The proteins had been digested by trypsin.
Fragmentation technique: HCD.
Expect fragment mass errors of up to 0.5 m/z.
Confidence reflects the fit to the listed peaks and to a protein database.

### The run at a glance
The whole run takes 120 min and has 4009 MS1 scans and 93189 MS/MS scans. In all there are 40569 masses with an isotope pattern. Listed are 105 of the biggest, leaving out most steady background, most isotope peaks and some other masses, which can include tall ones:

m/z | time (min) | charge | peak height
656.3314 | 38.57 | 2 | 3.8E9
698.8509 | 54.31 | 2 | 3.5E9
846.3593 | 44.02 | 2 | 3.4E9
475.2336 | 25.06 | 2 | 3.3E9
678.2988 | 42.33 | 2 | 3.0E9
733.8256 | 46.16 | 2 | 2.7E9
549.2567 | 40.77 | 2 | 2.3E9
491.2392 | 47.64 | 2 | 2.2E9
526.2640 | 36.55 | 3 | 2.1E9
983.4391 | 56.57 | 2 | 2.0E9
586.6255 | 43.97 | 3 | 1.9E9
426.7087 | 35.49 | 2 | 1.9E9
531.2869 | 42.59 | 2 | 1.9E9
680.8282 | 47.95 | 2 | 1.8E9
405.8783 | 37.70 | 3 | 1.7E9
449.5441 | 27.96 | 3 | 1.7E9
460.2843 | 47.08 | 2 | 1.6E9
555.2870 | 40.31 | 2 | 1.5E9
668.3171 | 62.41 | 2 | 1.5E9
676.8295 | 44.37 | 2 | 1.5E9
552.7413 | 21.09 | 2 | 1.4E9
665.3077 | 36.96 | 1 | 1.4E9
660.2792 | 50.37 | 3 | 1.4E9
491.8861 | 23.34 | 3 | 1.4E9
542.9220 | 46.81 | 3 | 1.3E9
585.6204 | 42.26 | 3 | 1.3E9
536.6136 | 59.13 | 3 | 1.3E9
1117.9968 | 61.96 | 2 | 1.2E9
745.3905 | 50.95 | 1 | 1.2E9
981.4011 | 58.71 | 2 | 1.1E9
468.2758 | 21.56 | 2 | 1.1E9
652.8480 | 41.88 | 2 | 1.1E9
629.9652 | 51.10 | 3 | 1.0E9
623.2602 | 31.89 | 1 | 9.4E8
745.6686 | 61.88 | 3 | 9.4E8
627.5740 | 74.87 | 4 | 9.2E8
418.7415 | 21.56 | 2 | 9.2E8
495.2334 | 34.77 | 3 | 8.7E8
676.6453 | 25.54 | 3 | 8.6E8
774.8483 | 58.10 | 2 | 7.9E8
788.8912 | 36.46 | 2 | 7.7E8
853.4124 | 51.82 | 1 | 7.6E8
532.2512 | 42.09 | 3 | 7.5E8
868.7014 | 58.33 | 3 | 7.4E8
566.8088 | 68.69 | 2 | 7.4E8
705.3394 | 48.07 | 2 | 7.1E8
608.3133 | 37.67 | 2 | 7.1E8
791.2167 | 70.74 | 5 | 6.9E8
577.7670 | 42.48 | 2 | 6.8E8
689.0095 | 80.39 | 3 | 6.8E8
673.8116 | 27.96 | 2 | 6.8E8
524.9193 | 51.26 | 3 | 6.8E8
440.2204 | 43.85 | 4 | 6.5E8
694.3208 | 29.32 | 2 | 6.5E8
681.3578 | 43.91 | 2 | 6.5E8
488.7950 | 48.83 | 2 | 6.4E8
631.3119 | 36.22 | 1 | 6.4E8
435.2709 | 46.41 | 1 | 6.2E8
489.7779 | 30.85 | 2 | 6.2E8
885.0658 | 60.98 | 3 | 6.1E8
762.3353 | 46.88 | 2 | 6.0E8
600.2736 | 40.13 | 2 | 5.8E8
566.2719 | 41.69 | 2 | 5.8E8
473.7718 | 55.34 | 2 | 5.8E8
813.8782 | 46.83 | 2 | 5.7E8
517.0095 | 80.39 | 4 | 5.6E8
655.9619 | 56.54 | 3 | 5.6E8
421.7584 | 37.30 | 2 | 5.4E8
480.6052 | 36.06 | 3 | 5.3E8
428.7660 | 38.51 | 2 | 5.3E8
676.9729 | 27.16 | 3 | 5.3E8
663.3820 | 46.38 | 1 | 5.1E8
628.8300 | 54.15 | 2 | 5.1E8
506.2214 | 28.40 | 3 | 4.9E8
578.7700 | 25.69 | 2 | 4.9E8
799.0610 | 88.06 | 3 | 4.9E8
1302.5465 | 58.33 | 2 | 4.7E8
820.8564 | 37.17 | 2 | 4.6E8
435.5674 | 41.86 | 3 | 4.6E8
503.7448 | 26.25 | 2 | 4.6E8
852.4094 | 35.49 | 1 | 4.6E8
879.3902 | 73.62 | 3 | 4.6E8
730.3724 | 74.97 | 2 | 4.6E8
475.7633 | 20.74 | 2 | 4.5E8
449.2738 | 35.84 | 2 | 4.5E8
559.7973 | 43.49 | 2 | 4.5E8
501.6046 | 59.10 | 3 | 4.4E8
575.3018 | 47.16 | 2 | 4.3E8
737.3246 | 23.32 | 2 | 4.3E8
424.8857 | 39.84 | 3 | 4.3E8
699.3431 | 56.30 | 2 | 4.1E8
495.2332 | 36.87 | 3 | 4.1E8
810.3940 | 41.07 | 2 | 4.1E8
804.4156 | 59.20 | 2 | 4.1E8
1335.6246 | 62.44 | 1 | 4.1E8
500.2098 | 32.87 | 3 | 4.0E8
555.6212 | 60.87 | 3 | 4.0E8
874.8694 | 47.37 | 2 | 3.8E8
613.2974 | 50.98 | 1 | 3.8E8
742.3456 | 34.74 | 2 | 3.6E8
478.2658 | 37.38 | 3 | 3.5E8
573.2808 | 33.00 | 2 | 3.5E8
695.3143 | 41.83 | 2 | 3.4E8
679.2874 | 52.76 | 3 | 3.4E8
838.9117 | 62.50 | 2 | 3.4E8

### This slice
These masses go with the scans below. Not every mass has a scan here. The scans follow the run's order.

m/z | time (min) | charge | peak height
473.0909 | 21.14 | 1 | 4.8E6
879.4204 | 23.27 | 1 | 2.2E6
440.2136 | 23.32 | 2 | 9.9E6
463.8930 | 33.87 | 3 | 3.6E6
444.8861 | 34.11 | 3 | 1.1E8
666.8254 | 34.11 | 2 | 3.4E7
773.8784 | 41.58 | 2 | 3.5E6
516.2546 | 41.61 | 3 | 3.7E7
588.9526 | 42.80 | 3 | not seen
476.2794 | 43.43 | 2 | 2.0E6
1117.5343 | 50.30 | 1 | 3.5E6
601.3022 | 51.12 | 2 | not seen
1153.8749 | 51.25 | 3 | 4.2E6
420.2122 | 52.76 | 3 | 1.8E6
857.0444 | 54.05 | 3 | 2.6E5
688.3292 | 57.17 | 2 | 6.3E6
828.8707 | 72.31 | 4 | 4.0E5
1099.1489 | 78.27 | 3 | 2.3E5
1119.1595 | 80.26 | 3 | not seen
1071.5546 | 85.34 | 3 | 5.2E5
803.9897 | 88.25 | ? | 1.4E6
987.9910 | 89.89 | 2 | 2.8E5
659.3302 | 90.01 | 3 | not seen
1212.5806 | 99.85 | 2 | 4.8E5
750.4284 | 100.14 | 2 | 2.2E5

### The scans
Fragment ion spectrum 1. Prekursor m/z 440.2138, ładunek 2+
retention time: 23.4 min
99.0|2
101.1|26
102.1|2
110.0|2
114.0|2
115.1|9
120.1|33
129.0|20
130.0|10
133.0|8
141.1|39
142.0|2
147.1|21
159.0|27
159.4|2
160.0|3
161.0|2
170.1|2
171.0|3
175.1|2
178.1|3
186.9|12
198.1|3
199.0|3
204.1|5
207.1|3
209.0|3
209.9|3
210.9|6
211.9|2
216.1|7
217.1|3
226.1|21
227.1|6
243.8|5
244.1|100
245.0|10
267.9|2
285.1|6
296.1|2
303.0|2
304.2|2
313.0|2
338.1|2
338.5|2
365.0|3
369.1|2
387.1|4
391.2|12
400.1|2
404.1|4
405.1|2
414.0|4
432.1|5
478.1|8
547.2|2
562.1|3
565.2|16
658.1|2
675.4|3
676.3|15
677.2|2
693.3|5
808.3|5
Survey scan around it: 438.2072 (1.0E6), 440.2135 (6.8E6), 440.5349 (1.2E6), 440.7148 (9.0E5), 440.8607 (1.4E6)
Fragment assignments: 147.1 y1 +K, 244.1 y2 +P, 391.2 y3 +F, 478.1 y4 +S, 565.2 y5 +S, 693.3 y6 +Q, 808.3 y7 +D, 186.9 b2 +AD, 129.0 y1-H2O, 226.1 y2-H2O, 547.2 y5-H2O, 675.4 y6-H2O, 676.3 y6-NH3, 159.0 a2, 120.1 Imm-F, 677.2 y6-NH3 M+1
What it could be:
- ADQSSFPK (0.99)

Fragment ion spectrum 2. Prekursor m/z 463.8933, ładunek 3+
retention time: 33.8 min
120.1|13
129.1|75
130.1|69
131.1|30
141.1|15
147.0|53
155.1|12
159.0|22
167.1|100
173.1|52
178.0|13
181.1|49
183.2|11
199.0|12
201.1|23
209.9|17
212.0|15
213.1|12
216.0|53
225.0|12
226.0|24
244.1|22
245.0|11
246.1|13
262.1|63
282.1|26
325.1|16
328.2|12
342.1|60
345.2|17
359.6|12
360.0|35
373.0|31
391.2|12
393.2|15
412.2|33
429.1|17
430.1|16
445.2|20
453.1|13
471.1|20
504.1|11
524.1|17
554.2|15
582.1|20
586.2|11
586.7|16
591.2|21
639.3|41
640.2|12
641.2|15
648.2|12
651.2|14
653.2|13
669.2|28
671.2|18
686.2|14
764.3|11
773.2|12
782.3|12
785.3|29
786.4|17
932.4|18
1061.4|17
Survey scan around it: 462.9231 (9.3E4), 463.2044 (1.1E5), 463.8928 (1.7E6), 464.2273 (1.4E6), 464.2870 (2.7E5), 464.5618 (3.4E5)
Fragment assignments: 147.0 y1 +K, 262.1 y2 +D, 391.2 y3 +E, 591.2 y5 +SL, 785.3 y6 +H[Carbamidomethyl], 393.2 y6++, 932.4 y7 +F, 1061.4 y8 +E, 639.3 y10++ +SQ, 201.1 b2 +LS, 129.1 y1-H2O, 244.1 y2-H2O, 183.2 b2-H2O, 173.1 a2, 120.1 Imm-F, 786.4 y6 M+1
What it could be:
- LSQEFH[Carbamidomethyl]SLEDK (0.70)

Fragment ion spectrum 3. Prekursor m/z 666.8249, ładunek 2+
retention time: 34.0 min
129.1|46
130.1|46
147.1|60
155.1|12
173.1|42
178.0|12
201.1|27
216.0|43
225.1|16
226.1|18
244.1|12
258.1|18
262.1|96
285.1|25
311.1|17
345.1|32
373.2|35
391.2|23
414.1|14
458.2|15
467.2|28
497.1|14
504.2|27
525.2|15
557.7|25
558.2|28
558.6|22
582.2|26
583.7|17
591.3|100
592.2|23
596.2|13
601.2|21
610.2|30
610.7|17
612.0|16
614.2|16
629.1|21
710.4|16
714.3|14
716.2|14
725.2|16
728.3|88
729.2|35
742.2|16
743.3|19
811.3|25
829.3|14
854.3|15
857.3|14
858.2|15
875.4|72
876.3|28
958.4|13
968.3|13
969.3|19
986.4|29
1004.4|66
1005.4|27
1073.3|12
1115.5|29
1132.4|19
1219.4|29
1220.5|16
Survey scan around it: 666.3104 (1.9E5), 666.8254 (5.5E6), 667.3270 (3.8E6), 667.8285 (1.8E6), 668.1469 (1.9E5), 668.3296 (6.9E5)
Fragment assignments: 147.1 y1 +K, 262.1 y2 +D, 391.2 y3 +E, 504.2 y4 +L, 591.3 y5 +S, 728.3 y6 +H, 875.4 y7 +F, 1004.4 y8 +E, 1132.4 y9 +Q, 1219.4 y10 +S, 610.2 y10++, 201.1 b2 +LS, 458.2 b4 +QE, 742.2 b6 +FH, 829.3 b7 +S, 129.1 y1-H2O, 130.1 y1-NH3, 244.1 y2-H2O, 373.2 y3-H2O, 986.4 y8-H2O, 1115.5 y9-NH3, 311.1 b3-H2O, 725.2 b6-NH3, 811.3 b7-H2O, 173.1 a2, 714.3 a6, 592.2 y5 M+1, 729.2 y6 M+1, 876.3 y7 M+1, 1005.4 y8 M+1, 1220.5 y10 M+1
What it could be:
- LSQEFHSLEDK (0.99)

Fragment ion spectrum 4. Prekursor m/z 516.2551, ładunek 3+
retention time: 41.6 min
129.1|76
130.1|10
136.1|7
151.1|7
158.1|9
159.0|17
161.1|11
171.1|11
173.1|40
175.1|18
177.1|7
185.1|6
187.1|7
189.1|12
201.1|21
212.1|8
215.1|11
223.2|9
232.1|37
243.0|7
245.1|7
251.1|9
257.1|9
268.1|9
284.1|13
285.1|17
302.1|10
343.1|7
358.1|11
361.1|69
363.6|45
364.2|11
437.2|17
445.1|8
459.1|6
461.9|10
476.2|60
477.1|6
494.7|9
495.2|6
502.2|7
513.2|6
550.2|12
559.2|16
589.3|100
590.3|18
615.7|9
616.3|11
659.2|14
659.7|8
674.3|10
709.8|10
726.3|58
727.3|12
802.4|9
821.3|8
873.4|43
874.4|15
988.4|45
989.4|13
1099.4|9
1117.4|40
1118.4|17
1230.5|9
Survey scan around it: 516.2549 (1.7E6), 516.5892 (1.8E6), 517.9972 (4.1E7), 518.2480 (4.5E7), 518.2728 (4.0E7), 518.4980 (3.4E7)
Fragment assignments: 175.1 y1 +R, 232.1 y2 +G, 361.1 y3 +E, 476.2 y4 +D, 589.3 y5 +L, 726.3 y6 +H, 363.6 y6++, 243.0 y6+++, 873.4 y7 +F, 437.2 y7++, 988.4 y8 +D, 494.7 y8++, 1117.4 y9 +E, 1230.5 y10 +L, 616.3 y10++, 659.2 y11++ +S, 709.8 y12++ +T, 159.0 b3++ +KTS, 674.3 b6 +LED, 821.3 b7 +F, 358.1 b9+++ +HL, 158.1 y1-NH3, 215.1 y2-NH3, 343.1 y3-H2O, 459.1 y4-NH3, 1099.4 y9-H2O, 550.2 y9-H2O++, 212.1 b2-H2O, 559.2 y9++ or b5, 477.1 y4 M+1, 590.3 y5 M+1, 727.3 y6 M+1, 874.4 y7 M+1, 989.4 y8 M+1, 1118.4 y9 M+1
What it could be:
- KTSLEDFHLDEGR (0.99)

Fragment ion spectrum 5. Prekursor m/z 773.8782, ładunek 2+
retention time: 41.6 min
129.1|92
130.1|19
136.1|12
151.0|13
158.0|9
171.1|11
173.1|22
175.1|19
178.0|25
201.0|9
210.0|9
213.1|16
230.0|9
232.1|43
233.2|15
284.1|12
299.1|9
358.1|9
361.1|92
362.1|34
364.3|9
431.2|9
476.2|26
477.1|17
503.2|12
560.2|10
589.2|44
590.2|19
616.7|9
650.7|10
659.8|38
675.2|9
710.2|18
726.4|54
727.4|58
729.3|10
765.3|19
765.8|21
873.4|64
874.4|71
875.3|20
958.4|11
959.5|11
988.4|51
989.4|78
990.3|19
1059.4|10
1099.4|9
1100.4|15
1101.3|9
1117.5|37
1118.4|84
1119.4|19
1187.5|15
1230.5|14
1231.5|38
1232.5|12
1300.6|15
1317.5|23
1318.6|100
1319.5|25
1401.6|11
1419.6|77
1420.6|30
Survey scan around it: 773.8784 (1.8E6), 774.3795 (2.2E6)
Same neutral mass as scan 4, at another charge and at about the same time. Recurring here: that scan's y3, y4, y5, y6, y7, y8, y9 and y10.
Fragment assignments: 175.1 y1 +R, 232.1 y2 +G, 361.1 y3 +E, 476.2 y4 +D, 589.2 y5 +L, 726.4 y6 +H, 873.4 y7 +F, 988.4 y8 +D, 1117.5 y9 +E, 1230.5 y10 +L, 1317.5 y11 +S, 659.8 y11++, 230.0 b2 +KT, 958.4 b8, 158.0 y1-NH3, 1099.4 y9-H2O, 1100.4 y9-NH3, 1300.6 y11-NH3, 1401.6 y12-NH3, 213.1 b2-NH3, 299.1 b3-H2O, 590.2 y5 M+1, 1101.3 y9-NH3 M+1
What it could be:
- KTSLEDFHLDEGR (0.99)

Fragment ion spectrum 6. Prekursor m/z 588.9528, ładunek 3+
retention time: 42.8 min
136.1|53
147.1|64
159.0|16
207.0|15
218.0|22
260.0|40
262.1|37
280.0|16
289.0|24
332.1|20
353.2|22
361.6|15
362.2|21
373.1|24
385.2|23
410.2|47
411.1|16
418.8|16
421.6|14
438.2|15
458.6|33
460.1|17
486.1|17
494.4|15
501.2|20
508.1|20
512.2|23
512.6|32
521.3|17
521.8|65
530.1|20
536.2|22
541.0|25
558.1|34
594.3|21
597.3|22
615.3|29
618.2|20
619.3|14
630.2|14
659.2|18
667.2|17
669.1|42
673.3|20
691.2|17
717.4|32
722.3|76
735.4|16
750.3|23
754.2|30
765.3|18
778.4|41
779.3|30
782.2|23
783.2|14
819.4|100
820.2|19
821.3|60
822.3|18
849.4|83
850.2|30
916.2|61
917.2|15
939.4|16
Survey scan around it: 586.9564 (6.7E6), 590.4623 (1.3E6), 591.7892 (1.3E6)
Fragment assignments: 147.1 y1 +K, 262.1 y2 +D, 722.3 y6, 819.4 y7 +P, 410.2 y7++, 916.2 y8 +P, 458.6 y8++, 494.4 y9++ +A, 691.2 y12++ +ETY, 385.2 b3 +LRD, 615.3 b5 +ET, 778.4 b6 +Y, 849.4 b7 +A, 373.1 y3-H2O, 460.1 y4-H2O, 597.3 b5-H2O, 136.1 Imm-Y, 820.2 y7 M+1, 850.2 b7 M+1, 917.2 y8 M+1
What it could be:
- LRDETYAPPPFSEDK (0.99)

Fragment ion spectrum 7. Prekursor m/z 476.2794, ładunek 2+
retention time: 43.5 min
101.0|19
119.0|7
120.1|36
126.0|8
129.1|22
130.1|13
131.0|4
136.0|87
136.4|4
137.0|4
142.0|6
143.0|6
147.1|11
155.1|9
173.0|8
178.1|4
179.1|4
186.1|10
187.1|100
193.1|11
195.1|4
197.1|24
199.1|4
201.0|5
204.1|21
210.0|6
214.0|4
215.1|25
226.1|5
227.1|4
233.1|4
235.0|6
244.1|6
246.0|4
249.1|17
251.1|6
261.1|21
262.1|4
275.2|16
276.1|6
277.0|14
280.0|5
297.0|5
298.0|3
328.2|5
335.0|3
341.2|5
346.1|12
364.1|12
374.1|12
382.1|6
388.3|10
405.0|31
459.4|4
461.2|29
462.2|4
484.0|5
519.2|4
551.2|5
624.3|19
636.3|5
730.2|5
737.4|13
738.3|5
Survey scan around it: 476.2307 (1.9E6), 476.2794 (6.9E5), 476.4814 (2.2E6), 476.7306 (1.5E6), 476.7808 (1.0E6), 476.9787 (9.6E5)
Fragment assignments: 147.1 y1 +K, 275.2 y2 +K, 374.1 y3 +V, 624.3 y5 +SY, 737.4 y6 +L, 215.1 b2 +VD, 328.2 b3 +L, 129.1 y1-H2O, 197.1 b2-H2O, 187.1 a2, 136.0 Imm-Y, 738.3 y6 M+1
What it could be:
- VDLSYVKK (0.95)

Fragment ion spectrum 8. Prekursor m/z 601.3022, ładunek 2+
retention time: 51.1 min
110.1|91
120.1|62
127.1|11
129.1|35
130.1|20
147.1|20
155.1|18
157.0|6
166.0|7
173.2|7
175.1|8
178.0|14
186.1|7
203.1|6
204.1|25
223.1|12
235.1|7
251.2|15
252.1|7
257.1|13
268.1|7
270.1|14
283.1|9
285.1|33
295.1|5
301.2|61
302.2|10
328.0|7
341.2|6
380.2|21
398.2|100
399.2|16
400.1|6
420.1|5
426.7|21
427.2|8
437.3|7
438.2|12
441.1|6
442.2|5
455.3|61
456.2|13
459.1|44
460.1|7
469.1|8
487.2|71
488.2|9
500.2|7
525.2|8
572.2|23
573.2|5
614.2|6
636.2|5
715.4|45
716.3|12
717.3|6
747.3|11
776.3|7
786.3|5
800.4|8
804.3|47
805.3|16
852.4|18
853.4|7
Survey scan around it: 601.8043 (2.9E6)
Fragment assignments: 147.1 y1 +K, 204.1 y2 +G, 301.2 y3 +P, 398.2 y4 +P, 455.3 y5 +G, 715.4 y7 +LF, 852.4 y8 +H, 426.7 y8++, 203.1 b2 +SD, 487.2 b4 +FH, 747.3 b6 +LF, 804.3 b7 +G, 129.1 y1-H2O, 283.1 y3-H2O, 380.2 y4-H2O, 437.3 y5-H2O, 438.2 y5-NH3, 469.1 b4-H2O, 786.3 b7-H2O, 175.1 a2, 572.2 a5, 776.3 a7, 110.1 Imm-H, 120.1 Imm-F, 399.2 y4 M+1, 456.2 y5 M+1, 488.2 b4 M+1, 716.3 y7 M+1, 805.3 b7 M+1, 853.4 y8 M+1
What it could be:
- SDFHLFGPPGK (0.99)

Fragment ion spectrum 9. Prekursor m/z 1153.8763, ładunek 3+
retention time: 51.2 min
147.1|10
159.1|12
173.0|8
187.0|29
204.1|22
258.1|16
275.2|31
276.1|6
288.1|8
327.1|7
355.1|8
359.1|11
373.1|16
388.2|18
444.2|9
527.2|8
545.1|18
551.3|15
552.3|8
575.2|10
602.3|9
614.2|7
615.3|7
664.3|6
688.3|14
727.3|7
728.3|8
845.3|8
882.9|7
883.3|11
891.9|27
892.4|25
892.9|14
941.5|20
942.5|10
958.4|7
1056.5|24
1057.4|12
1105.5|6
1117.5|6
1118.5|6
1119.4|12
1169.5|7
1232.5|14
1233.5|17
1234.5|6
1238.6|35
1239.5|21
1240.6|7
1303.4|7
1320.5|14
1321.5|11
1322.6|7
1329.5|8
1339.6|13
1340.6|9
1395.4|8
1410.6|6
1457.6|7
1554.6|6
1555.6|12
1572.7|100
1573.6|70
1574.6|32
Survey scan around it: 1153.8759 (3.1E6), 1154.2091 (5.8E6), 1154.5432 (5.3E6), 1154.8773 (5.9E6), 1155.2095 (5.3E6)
Fragment assignments: none made
What it could be: unassigned

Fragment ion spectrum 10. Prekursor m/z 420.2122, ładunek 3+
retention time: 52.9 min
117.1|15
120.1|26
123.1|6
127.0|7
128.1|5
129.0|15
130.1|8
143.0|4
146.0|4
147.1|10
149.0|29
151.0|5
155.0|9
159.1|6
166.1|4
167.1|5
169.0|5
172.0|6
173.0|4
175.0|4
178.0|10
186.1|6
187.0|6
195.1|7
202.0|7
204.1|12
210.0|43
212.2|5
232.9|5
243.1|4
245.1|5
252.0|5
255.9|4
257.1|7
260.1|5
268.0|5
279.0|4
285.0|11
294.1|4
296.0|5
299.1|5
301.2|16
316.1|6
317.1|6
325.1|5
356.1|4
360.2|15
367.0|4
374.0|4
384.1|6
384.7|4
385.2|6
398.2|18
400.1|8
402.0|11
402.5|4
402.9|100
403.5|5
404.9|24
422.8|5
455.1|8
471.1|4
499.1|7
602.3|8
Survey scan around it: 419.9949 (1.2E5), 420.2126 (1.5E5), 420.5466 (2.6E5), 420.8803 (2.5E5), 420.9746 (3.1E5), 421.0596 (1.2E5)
Relative to scan 8, this peptide measures about 57.02 Da heavier. The peaks in common include scan 8's y1, y2, y3, y4 and y5. Moved by the same mass: that scan's b2 to 260.1.
Fragment assignments: 147.1 y1 +K, 204.1 y2 +G, 301.2 y3 +P, 398.2 y4 +P, 455.1 y5 +G, 602.3 y6 +F, 285.0 y8+++ +HL, 260.1 b2 +[Carbamidomethyl]-SD, 402.9 b6++, 129.0 y1-H2O, 117.1 a1, 120.1 Imm-F
What it could be:
- [Carbamidomethyl]-SDFHLFGPPGK (0.55)
- SDFH[Carbamidomethyl]LFGPPGK (0.10)
- SD[Carbamidomethyl]FHLFGPPGK (0.05)
The peaks do not settle the modification site.

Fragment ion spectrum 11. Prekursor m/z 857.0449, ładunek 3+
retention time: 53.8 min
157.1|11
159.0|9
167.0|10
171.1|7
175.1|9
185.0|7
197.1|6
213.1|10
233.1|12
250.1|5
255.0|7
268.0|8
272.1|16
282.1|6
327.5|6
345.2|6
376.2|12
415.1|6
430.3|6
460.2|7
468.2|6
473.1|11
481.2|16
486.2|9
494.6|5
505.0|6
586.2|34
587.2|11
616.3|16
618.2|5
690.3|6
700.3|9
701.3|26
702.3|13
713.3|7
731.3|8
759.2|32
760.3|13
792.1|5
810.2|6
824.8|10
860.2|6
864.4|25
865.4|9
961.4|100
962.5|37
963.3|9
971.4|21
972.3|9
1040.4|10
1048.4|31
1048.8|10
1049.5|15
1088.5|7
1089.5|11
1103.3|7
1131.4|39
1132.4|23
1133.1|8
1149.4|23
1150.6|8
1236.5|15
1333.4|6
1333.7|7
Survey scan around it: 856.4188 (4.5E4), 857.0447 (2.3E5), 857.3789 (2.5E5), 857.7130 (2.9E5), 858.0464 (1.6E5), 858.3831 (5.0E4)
Fragment assignments: 175.1 y1 +R, 473.1 y4 +SNP, 586.2 y5 +L, 701.3 y6 +D, 864.4 y7 +Y, 961.4 y8 +P, 1048.4 y9 +S, 1236.5 y11 +ST, 159.0 b2 +SA, 1333.4 b11, 1048.8 b18++, 157.1 y1-H2O, 1131.4 y10-H2O, 272.1 y2 or b3, 481.2 y8++ or b8++, 1040.4 b18-H2O++ or b18-NH3++, 587.2 y5 M+1, 702.3 y6 M+1, 865.4 y7 M+1, 962.5 y8 M+1
What it could be:
- SAIIM[Carbamidomethyl]MC[Carbamidomethyl]PDC[Carbamidomethyl]PSTSPYDLSNPR (0.35)
- SAIIMM[Carbamidomethyl]C[Carbamidomethyl]PDC[Carbamidomethyl]PSTSPYDLSNPR (0.25)
- SAIIMMC[Carbamidomethyl]PD[Carbamidomethyl]C[Carbamidomethyl]PSTSPYDLSNPR (0.05)
The peaks do not settle the modification site.

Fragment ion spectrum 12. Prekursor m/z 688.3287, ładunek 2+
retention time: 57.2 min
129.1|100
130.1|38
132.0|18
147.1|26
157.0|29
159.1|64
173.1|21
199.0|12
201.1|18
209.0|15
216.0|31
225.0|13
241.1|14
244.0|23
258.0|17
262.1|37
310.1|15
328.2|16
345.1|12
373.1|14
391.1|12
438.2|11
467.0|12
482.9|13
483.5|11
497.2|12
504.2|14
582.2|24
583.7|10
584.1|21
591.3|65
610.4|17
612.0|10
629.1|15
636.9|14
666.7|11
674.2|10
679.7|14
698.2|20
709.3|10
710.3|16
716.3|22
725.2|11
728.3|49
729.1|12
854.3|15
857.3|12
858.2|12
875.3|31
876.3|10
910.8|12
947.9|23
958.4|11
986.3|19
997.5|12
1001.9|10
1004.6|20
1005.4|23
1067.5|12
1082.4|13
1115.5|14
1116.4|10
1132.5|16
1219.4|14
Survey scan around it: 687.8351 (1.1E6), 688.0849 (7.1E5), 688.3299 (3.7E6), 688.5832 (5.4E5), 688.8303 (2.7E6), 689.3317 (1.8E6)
Against scan 3, the neutral mass is about 43.01 Da heavier. Shared peaks include that scan's y3, y4, y5, y6, y7, y9, y10 and y10++. Moved by the same mass: scan 3's b2 to 244.0.
Fragment assignments: 147.1 y1 +K, 262.1 y2 +D, 391.1 y3 +E, 504.2 y4 +L, 591.3 y5 +S, 728.3 y6 +H, 875.3 y7 +F, 438.2 y7++, 1132.5 y9 +QE, 1219.4 y10 +S, 610.4 y10++, 157.0 b1 +[Carbamyl]-L, 244.0 b2 +S, 373.1 y3-H2O, 710.3 y6-H2O, 1115.5 y9-NH3, 854.3 b7-H2O, 129.1 a1, 216.0 a2, 729.1 y6 M+1, 876.3 y7 M+1, 1116.4 y9-NH3 M+1
What it could be:
- [Carbamyl]-LSQEFHSLEDK (0.90)

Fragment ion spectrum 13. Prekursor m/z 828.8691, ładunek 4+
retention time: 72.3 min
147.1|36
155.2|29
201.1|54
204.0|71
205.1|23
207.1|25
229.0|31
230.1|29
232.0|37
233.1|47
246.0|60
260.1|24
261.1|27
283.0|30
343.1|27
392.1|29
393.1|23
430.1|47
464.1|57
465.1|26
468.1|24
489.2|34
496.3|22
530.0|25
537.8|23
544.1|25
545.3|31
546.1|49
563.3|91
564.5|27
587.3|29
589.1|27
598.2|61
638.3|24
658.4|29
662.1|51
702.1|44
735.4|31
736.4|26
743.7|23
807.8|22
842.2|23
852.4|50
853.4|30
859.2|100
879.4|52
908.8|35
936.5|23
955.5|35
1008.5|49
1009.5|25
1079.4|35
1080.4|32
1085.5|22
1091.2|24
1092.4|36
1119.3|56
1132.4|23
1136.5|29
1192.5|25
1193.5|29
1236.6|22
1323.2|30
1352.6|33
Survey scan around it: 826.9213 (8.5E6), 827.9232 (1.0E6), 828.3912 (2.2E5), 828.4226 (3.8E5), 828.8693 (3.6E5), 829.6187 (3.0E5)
Fragment assignments: 147.1 y1 +K, 246.0 y2 +V, 464.1 y4 +AF, 563.3 y5 +V, 735.4 y7 +GD, 879.4 y9 +GS, 1008.5 y10 +E, 1079.4 y11 +A, 1192.5 y12 +L, 1352.6 y13 +C[Carbamidomethyl], 232.0 b2 +C[Carbamidomethyl]A, 392.1 b3 +C[Carbamidomethyl], 859.2 b7, 430.1 b7++, 1119.3 b9 +PY, 662.1 b11++ +FG, 743.7 b12++ +Y, 807.8 b14++ +AG, 545.3 y5-H2O, 842.2 b7-NH3, 204.0 a2, 564.5 y5 M+1, 1009.5 y10 M+1
What it could be:
- C[Carbamidomethyl]AC[Carbamidomethyl]SNHEPYFGYAGAFKC[Carbamidomethyl]LAEGSGDVAFVK (0.99)

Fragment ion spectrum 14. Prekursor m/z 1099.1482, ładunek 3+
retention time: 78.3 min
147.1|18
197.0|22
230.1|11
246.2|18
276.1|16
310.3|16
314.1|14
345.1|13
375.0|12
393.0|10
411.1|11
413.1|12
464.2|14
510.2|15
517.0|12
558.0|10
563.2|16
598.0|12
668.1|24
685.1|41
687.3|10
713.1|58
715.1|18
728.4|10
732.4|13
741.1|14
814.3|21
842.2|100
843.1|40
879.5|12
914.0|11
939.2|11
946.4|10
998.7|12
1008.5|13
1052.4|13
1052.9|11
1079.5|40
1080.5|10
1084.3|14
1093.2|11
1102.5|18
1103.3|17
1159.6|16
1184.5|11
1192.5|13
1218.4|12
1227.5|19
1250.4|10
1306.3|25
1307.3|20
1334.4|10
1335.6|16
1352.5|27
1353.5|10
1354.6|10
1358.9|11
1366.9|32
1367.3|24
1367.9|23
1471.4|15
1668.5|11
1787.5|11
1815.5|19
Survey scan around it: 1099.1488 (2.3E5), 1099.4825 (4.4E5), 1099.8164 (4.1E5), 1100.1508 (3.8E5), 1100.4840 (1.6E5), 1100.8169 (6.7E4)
Compared with scan 13, the neutral mass is about 17.02 Da lighter. The peaks in common include scan 13's y2, y4, y5, y9, y10, y11, y12 and y13. Shifted by that mass: scan 13's b3 to 375.0, b7 to 842.2, b9 to 1102.5.
Fragment assignments: 147.1 y1 +K, 246.2 y2 +V, 393.0 y3 +F, 464.2 y4 +A, 563.2 y5 +V, 879.5 y9, 1008.5 y10 +E, 1079.5 y11 +A, 1192.5 y12 +L, 1352.5 y13 +C[Carbamidomethyl], 741.1 y14++ +K, 914.0 y18++, 1227.5 y23++, 375.0 b3 +C[Pyro-carbamidomethyl]AC[Carbamidomethyl], 713.1 b6 +SNH, 842.2 b7 +E, 939.2 b8 +P, 1102.5 b9 +Y, 1306.3 b11 +FG, 1668.5 b15, 1815.5 b16 +F, 1052.4 b18++ +KC[Carbamidomethyl], 1366.9 b25++, 1335.6 y13-NH3, 558.0 b5-H2O, 1084.3 b9-H2O, 685.1 a6, 197.0 b2-H2O or y3++, 814.3 y15++ or a7, 1093.2 p-H2O+++, 843.1 b7 M+1, 1080.5 y11 M+1, 1307.3 b11 M+1, 1353.5 y13 M+1
What it could be:
- C[Pyro-carbamidomethyl]AC[Carbamidomethyl]SNHEPYFGYAGAFKC[Carbamidomethyl]LAEGSGDVAFVK (0.75)

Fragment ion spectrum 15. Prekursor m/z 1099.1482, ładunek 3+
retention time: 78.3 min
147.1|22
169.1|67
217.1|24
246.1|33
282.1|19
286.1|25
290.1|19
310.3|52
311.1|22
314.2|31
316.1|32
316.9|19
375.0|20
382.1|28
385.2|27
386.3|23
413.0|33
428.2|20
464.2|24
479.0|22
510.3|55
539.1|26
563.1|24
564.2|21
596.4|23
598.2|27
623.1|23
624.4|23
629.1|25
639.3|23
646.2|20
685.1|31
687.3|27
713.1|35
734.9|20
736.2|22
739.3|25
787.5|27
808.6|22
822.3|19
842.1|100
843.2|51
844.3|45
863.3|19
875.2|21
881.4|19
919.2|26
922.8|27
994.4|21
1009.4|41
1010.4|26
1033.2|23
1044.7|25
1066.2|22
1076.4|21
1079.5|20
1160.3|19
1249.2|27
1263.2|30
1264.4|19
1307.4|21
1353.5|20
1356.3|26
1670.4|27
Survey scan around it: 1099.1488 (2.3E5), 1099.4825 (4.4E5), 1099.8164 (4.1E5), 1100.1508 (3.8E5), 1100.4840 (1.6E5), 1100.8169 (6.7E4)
Fragment assignments: 147.1 y1 +K, 246.1 y2 +V, 464.2 y4 +AF, 563.1 y5 +V, 282.1 y5++, 822.3 y8 +SGD, 1079.5 y11 +AEG, 375.0 b3 +C[Pyro-carbamidomethyl]AC[Carbamidomethyl], 713.1 b6 +SNH, 842.1 b7 +E, 1249.2 b10 +PYF, 685.1 a6, 843.2 b7 M+1
What it could be:
- C[Pyro-carbamidomethyl]AC[Carbamidomethyl]SNHEPYFGYAGAFKC[Carbamidomethyl]LAEGSGDVAFVK (0.40)

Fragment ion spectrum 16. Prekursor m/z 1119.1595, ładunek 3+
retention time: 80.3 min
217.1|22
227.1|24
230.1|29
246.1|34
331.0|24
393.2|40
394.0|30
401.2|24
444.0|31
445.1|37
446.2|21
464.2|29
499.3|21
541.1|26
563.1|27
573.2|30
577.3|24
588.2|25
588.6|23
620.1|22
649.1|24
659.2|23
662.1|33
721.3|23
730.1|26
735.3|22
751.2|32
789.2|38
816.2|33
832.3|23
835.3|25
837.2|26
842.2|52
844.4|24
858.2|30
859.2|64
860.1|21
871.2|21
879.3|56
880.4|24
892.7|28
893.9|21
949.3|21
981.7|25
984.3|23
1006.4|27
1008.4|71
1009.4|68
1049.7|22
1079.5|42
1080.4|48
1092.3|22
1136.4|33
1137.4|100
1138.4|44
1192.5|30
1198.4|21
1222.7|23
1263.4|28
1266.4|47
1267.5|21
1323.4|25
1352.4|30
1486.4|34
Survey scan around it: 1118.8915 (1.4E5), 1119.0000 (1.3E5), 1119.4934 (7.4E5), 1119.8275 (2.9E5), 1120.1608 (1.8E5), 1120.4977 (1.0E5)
Fragment assignments: none made
What it could be: no confident match

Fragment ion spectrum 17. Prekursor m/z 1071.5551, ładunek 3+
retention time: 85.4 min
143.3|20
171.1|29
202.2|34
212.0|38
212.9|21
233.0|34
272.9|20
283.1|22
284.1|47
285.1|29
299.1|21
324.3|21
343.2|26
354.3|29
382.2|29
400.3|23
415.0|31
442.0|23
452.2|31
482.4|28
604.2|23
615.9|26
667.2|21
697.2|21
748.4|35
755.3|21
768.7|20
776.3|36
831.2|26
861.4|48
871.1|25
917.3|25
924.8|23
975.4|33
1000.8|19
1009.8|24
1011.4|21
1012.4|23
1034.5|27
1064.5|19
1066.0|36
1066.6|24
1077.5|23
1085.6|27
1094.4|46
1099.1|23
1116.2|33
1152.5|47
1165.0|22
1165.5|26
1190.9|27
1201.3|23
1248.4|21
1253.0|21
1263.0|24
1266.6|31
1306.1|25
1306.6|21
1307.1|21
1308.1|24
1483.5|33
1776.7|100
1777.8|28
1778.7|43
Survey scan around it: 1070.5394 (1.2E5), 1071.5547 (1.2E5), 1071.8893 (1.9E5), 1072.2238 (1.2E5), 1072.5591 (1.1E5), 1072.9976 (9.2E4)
Fragment assignments: 748.4 y6, 861.4 y7 +I, 1152.5 y9 +YQ, 1266.6 y10 +N, 1776.7 y14, 924.8 y15++ +A, 1009.8 y17++ +GL, 1066.0 y18++ +I, 1165.5 y20++ +VV, 1306.1 y23++ +PNA, 871.1 y23+++, 171.1 b2 +GI, 299.1 b3 +Q, 382.2 b4-H2O, 1064.5 b11-H2O, 1777.8 y14 M+1
What it could be:
- GIQTSDPNAVVIGLAPEHFNYQILNQAFR (0.99)

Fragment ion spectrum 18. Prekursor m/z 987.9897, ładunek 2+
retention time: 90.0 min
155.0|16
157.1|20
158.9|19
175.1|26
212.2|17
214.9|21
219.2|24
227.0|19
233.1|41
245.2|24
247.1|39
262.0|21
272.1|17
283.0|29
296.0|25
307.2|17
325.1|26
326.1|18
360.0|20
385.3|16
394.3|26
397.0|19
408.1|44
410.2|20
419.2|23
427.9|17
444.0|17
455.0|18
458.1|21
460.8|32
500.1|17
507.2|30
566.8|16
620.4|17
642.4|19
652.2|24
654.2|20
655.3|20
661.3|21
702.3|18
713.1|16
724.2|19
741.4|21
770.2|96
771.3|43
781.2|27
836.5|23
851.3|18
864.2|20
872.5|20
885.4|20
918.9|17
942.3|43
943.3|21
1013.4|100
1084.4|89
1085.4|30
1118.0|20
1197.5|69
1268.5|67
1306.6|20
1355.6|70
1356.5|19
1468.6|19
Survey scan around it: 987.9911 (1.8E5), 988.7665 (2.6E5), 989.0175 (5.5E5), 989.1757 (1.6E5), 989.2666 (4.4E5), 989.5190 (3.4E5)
Fragment assignments: 175.1 y1 +R, 770.2 y7, 885.4 y8 +D, 942.3 y9 +G, 1013.4 y10 +A, 1084.4 y11 +A, 1197.5 y12 +L, 1268.5 y13 +A, 1355.6 y14 +S, 1468.6 y15 +L, 247.1 b2 +VF, 394.3 b3 +F, 507.2 b4 +L, 620.4 b5 +L, 157.1 y1-H2O, 419.2 y3-NH3, 219.2 a2, 771.3 y7 M+1, 943.3 y9 M+1, 1085.4 y11 M+1, 1356.5 y14 M+1
What it could be:
- VFFLLSALAAGDGGGYTC[Carbamidomethyl]R (0.99)

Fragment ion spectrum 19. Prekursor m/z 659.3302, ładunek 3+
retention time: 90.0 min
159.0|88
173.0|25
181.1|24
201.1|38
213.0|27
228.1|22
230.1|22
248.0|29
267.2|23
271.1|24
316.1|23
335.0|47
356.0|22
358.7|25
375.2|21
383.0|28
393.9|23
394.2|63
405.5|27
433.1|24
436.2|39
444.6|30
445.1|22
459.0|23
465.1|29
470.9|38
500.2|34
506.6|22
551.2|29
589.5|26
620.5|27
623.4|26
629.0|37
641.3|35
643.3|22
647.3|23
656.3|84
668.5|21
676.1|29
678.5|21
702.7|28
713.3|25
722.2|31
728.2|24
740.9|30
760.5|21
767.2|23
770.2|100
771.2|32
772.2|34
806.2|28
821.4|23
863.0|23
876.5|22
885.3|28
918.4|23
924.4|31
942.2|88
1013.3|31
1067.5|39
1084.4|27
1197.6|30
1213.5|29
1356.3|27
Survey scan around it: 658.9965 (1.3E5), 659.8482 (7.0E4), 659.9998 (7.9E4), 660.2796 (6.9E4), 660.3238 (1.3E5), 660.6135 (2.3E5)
Fragment assignments: 335.0 y2 +C[Carbamidomethyl]R, 436.2 y3 +T, 656.3 y5 +GY, 713.3 y6 +G, 770.2 y7 +G, 885.3 y8 +D, 942.2 y9 +G, 1013.3 y10 +A, 1084.4 y11 +A, 1197.6 y12 +L, 678.5 y14++ +SA, 394.2 b3 +VFF, 620.5 b5 +LL, 821.4 b17++, 760.5 b7-H2O, 771.2 y7 M+1
What it could be:
- VFFLLSALAAGDGGGYTC[Carbamidomethyl]R with an M+1 precursor (0.99)

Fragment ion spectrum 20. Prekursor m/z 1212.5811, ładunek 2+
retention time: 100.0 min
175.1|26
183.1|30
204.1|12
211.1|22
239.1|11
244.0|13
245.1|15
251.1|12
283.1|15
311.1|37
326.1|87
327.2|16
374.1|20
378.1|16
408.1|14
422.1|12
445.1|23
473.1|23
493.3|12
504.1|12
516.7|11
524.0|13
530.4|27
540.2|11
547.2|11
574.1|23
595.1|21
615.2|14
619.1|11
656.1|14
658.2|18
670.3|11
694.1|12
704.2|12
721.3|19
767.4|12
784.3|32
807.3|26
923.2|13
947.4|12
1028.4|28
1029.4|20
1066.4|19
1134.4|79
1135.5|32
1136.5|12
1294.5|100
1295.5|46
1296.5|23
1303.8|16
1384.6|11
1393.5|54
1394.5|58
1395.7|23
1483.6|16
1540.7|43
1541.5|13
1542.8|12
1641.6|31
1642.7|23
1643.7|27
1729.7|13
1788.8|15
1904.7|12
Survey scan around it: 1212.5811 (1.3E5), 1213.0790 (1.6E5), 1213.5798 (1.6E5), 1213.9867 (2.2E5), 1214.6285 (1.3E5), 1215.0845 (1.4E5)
Fragment assignments: 175.1 y1 +R, 524.0 y4 +FSD, 595.1 y5 +A, 694.1 y6 +V, 807.3 y7 +I, 1134.4 y10 +PTE, 1294.5 y11 +C[Carbamidomethyl], 1393.5 y12 +V, 1540.7 y13 +F, 1641.6 y14 +T, 1788.8 y15 +F, 311.1 b2 +FY, 408.1 b3 +P, 283.1 a2, 1135.5 y10 M+1, 1295.5 y11 M+1, 1394.5 y12 M+1, 1541.5 y13 M+1, 1642.7 y14 M+1
What it could be:
- FYPLDFTFVC[Carbamidomethyl]PTEIVAFSDR (0.99)

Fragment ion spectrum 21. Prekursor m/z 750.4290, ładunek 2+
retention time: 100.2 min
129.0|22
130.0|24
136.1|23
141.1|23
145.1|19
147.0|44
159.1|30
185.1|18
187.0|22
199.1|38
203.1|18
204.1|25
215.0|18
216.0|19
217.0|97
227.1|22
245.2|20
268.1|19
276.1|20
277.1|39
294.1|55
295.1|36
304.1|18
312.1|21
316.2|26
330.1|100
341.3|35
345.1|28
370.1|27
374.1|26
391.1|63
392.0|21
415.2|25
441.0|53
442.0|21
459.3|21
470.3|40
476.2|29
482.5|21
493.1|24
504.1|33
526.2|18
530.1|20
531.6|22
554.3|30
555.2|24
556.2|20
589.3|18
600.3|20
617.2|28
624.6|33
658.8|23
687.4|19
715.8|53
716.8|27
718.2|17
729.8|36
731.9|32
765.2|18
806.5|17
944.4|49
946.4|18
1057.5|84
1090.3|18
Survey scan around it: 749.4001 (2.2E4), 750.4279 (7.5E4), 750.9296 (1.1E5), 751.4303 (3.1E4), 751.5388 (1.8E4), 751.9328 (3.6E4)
Fragment assignments: 147.0 y1 +K, 294.1 y2 +F, 441.0 y3 +F, 554.3 y4 +I, 944.4 y7 +LNY, 1057.5 y8 +L, 217.0 b2 +TD, 330.1 b3 +L, 946.4 b8, 129.0 y1-H2O, 130.0 y1-NH3, 276.1 y2-H2O, 312.1 b3-H2O, 415.2 a4, 136.1 Imm-Y, 442.0 y3 M+1
What it could be:
- TDLILLNYIFFK (0.99)

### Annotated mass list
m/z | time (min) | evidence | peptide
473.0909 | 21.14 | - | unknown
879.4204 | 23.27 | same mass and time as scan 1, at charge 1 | ADQSSFPK
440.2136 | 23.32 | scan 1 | ADQSSFPK
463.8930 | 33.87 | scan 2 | LSQEFH[Carbamidomethyl]SLEDK (uncertain)
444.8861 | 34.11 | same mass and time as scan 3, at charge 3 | LSQEFHSLEDK
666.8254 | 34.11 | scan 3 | LSQEFHSLEDK
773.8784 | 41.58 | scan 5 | KTSLEDFHLDEGR
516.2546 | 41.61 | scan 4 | KTSLEDFHLDEGR
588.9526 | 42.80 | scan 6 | LRDETYAPPPFSEDK
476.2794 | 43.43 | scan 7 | VDLSYVKK
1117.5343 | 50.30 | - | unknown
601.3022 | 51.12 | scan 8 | SDFHLFGPPGK
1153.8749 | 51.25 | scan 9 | unknown
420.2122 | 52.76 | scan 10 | [Carbamidomethyl]-SDFHLFGPPGK (uncertain)
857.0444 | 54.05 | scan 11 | SAIIM[Carbamidomethyl]MC[Carbamidomethyl]PDC[Carbamidomethyl]PSTSPYDLSNPR (only a guess)
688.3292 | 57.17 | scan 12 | [Carbamyl]-LSQEFHSLEDK
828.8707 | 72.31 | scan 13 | C[Carbamidomethyl]AC[Carbamidomethyl]SNHEPYFGYAGAFKC[Carbamidomethyl]LAEGSGDVAFVK
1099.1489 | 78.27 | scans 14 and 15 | C[Pyro-carbamidomethyl]AC[Carbamidomethyl]SNHEPYFGYAGAFKC[Carbamidomethyl]LAEGSGDVAFVK (uncertain)
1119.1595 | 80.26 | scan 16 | unknown
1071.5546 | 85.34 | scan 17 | GIQTSDPNAVVIGLAPEHFNYQILNQAFR
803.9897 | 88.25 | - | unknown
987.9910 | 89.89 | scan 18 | VFFLLSALAAGDGGGYTC[Carbamidomethyl]R
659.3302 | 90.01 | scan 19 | VFFLLSALAAGDGGGYTC[Carbamidomethyl]R with an M+1 precursor
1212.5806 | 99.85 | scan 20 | FYPLDFTFVC[Carbamidomethyl]PTEIVAFSDR
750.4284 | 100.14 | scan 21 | TDLILLNYIFFK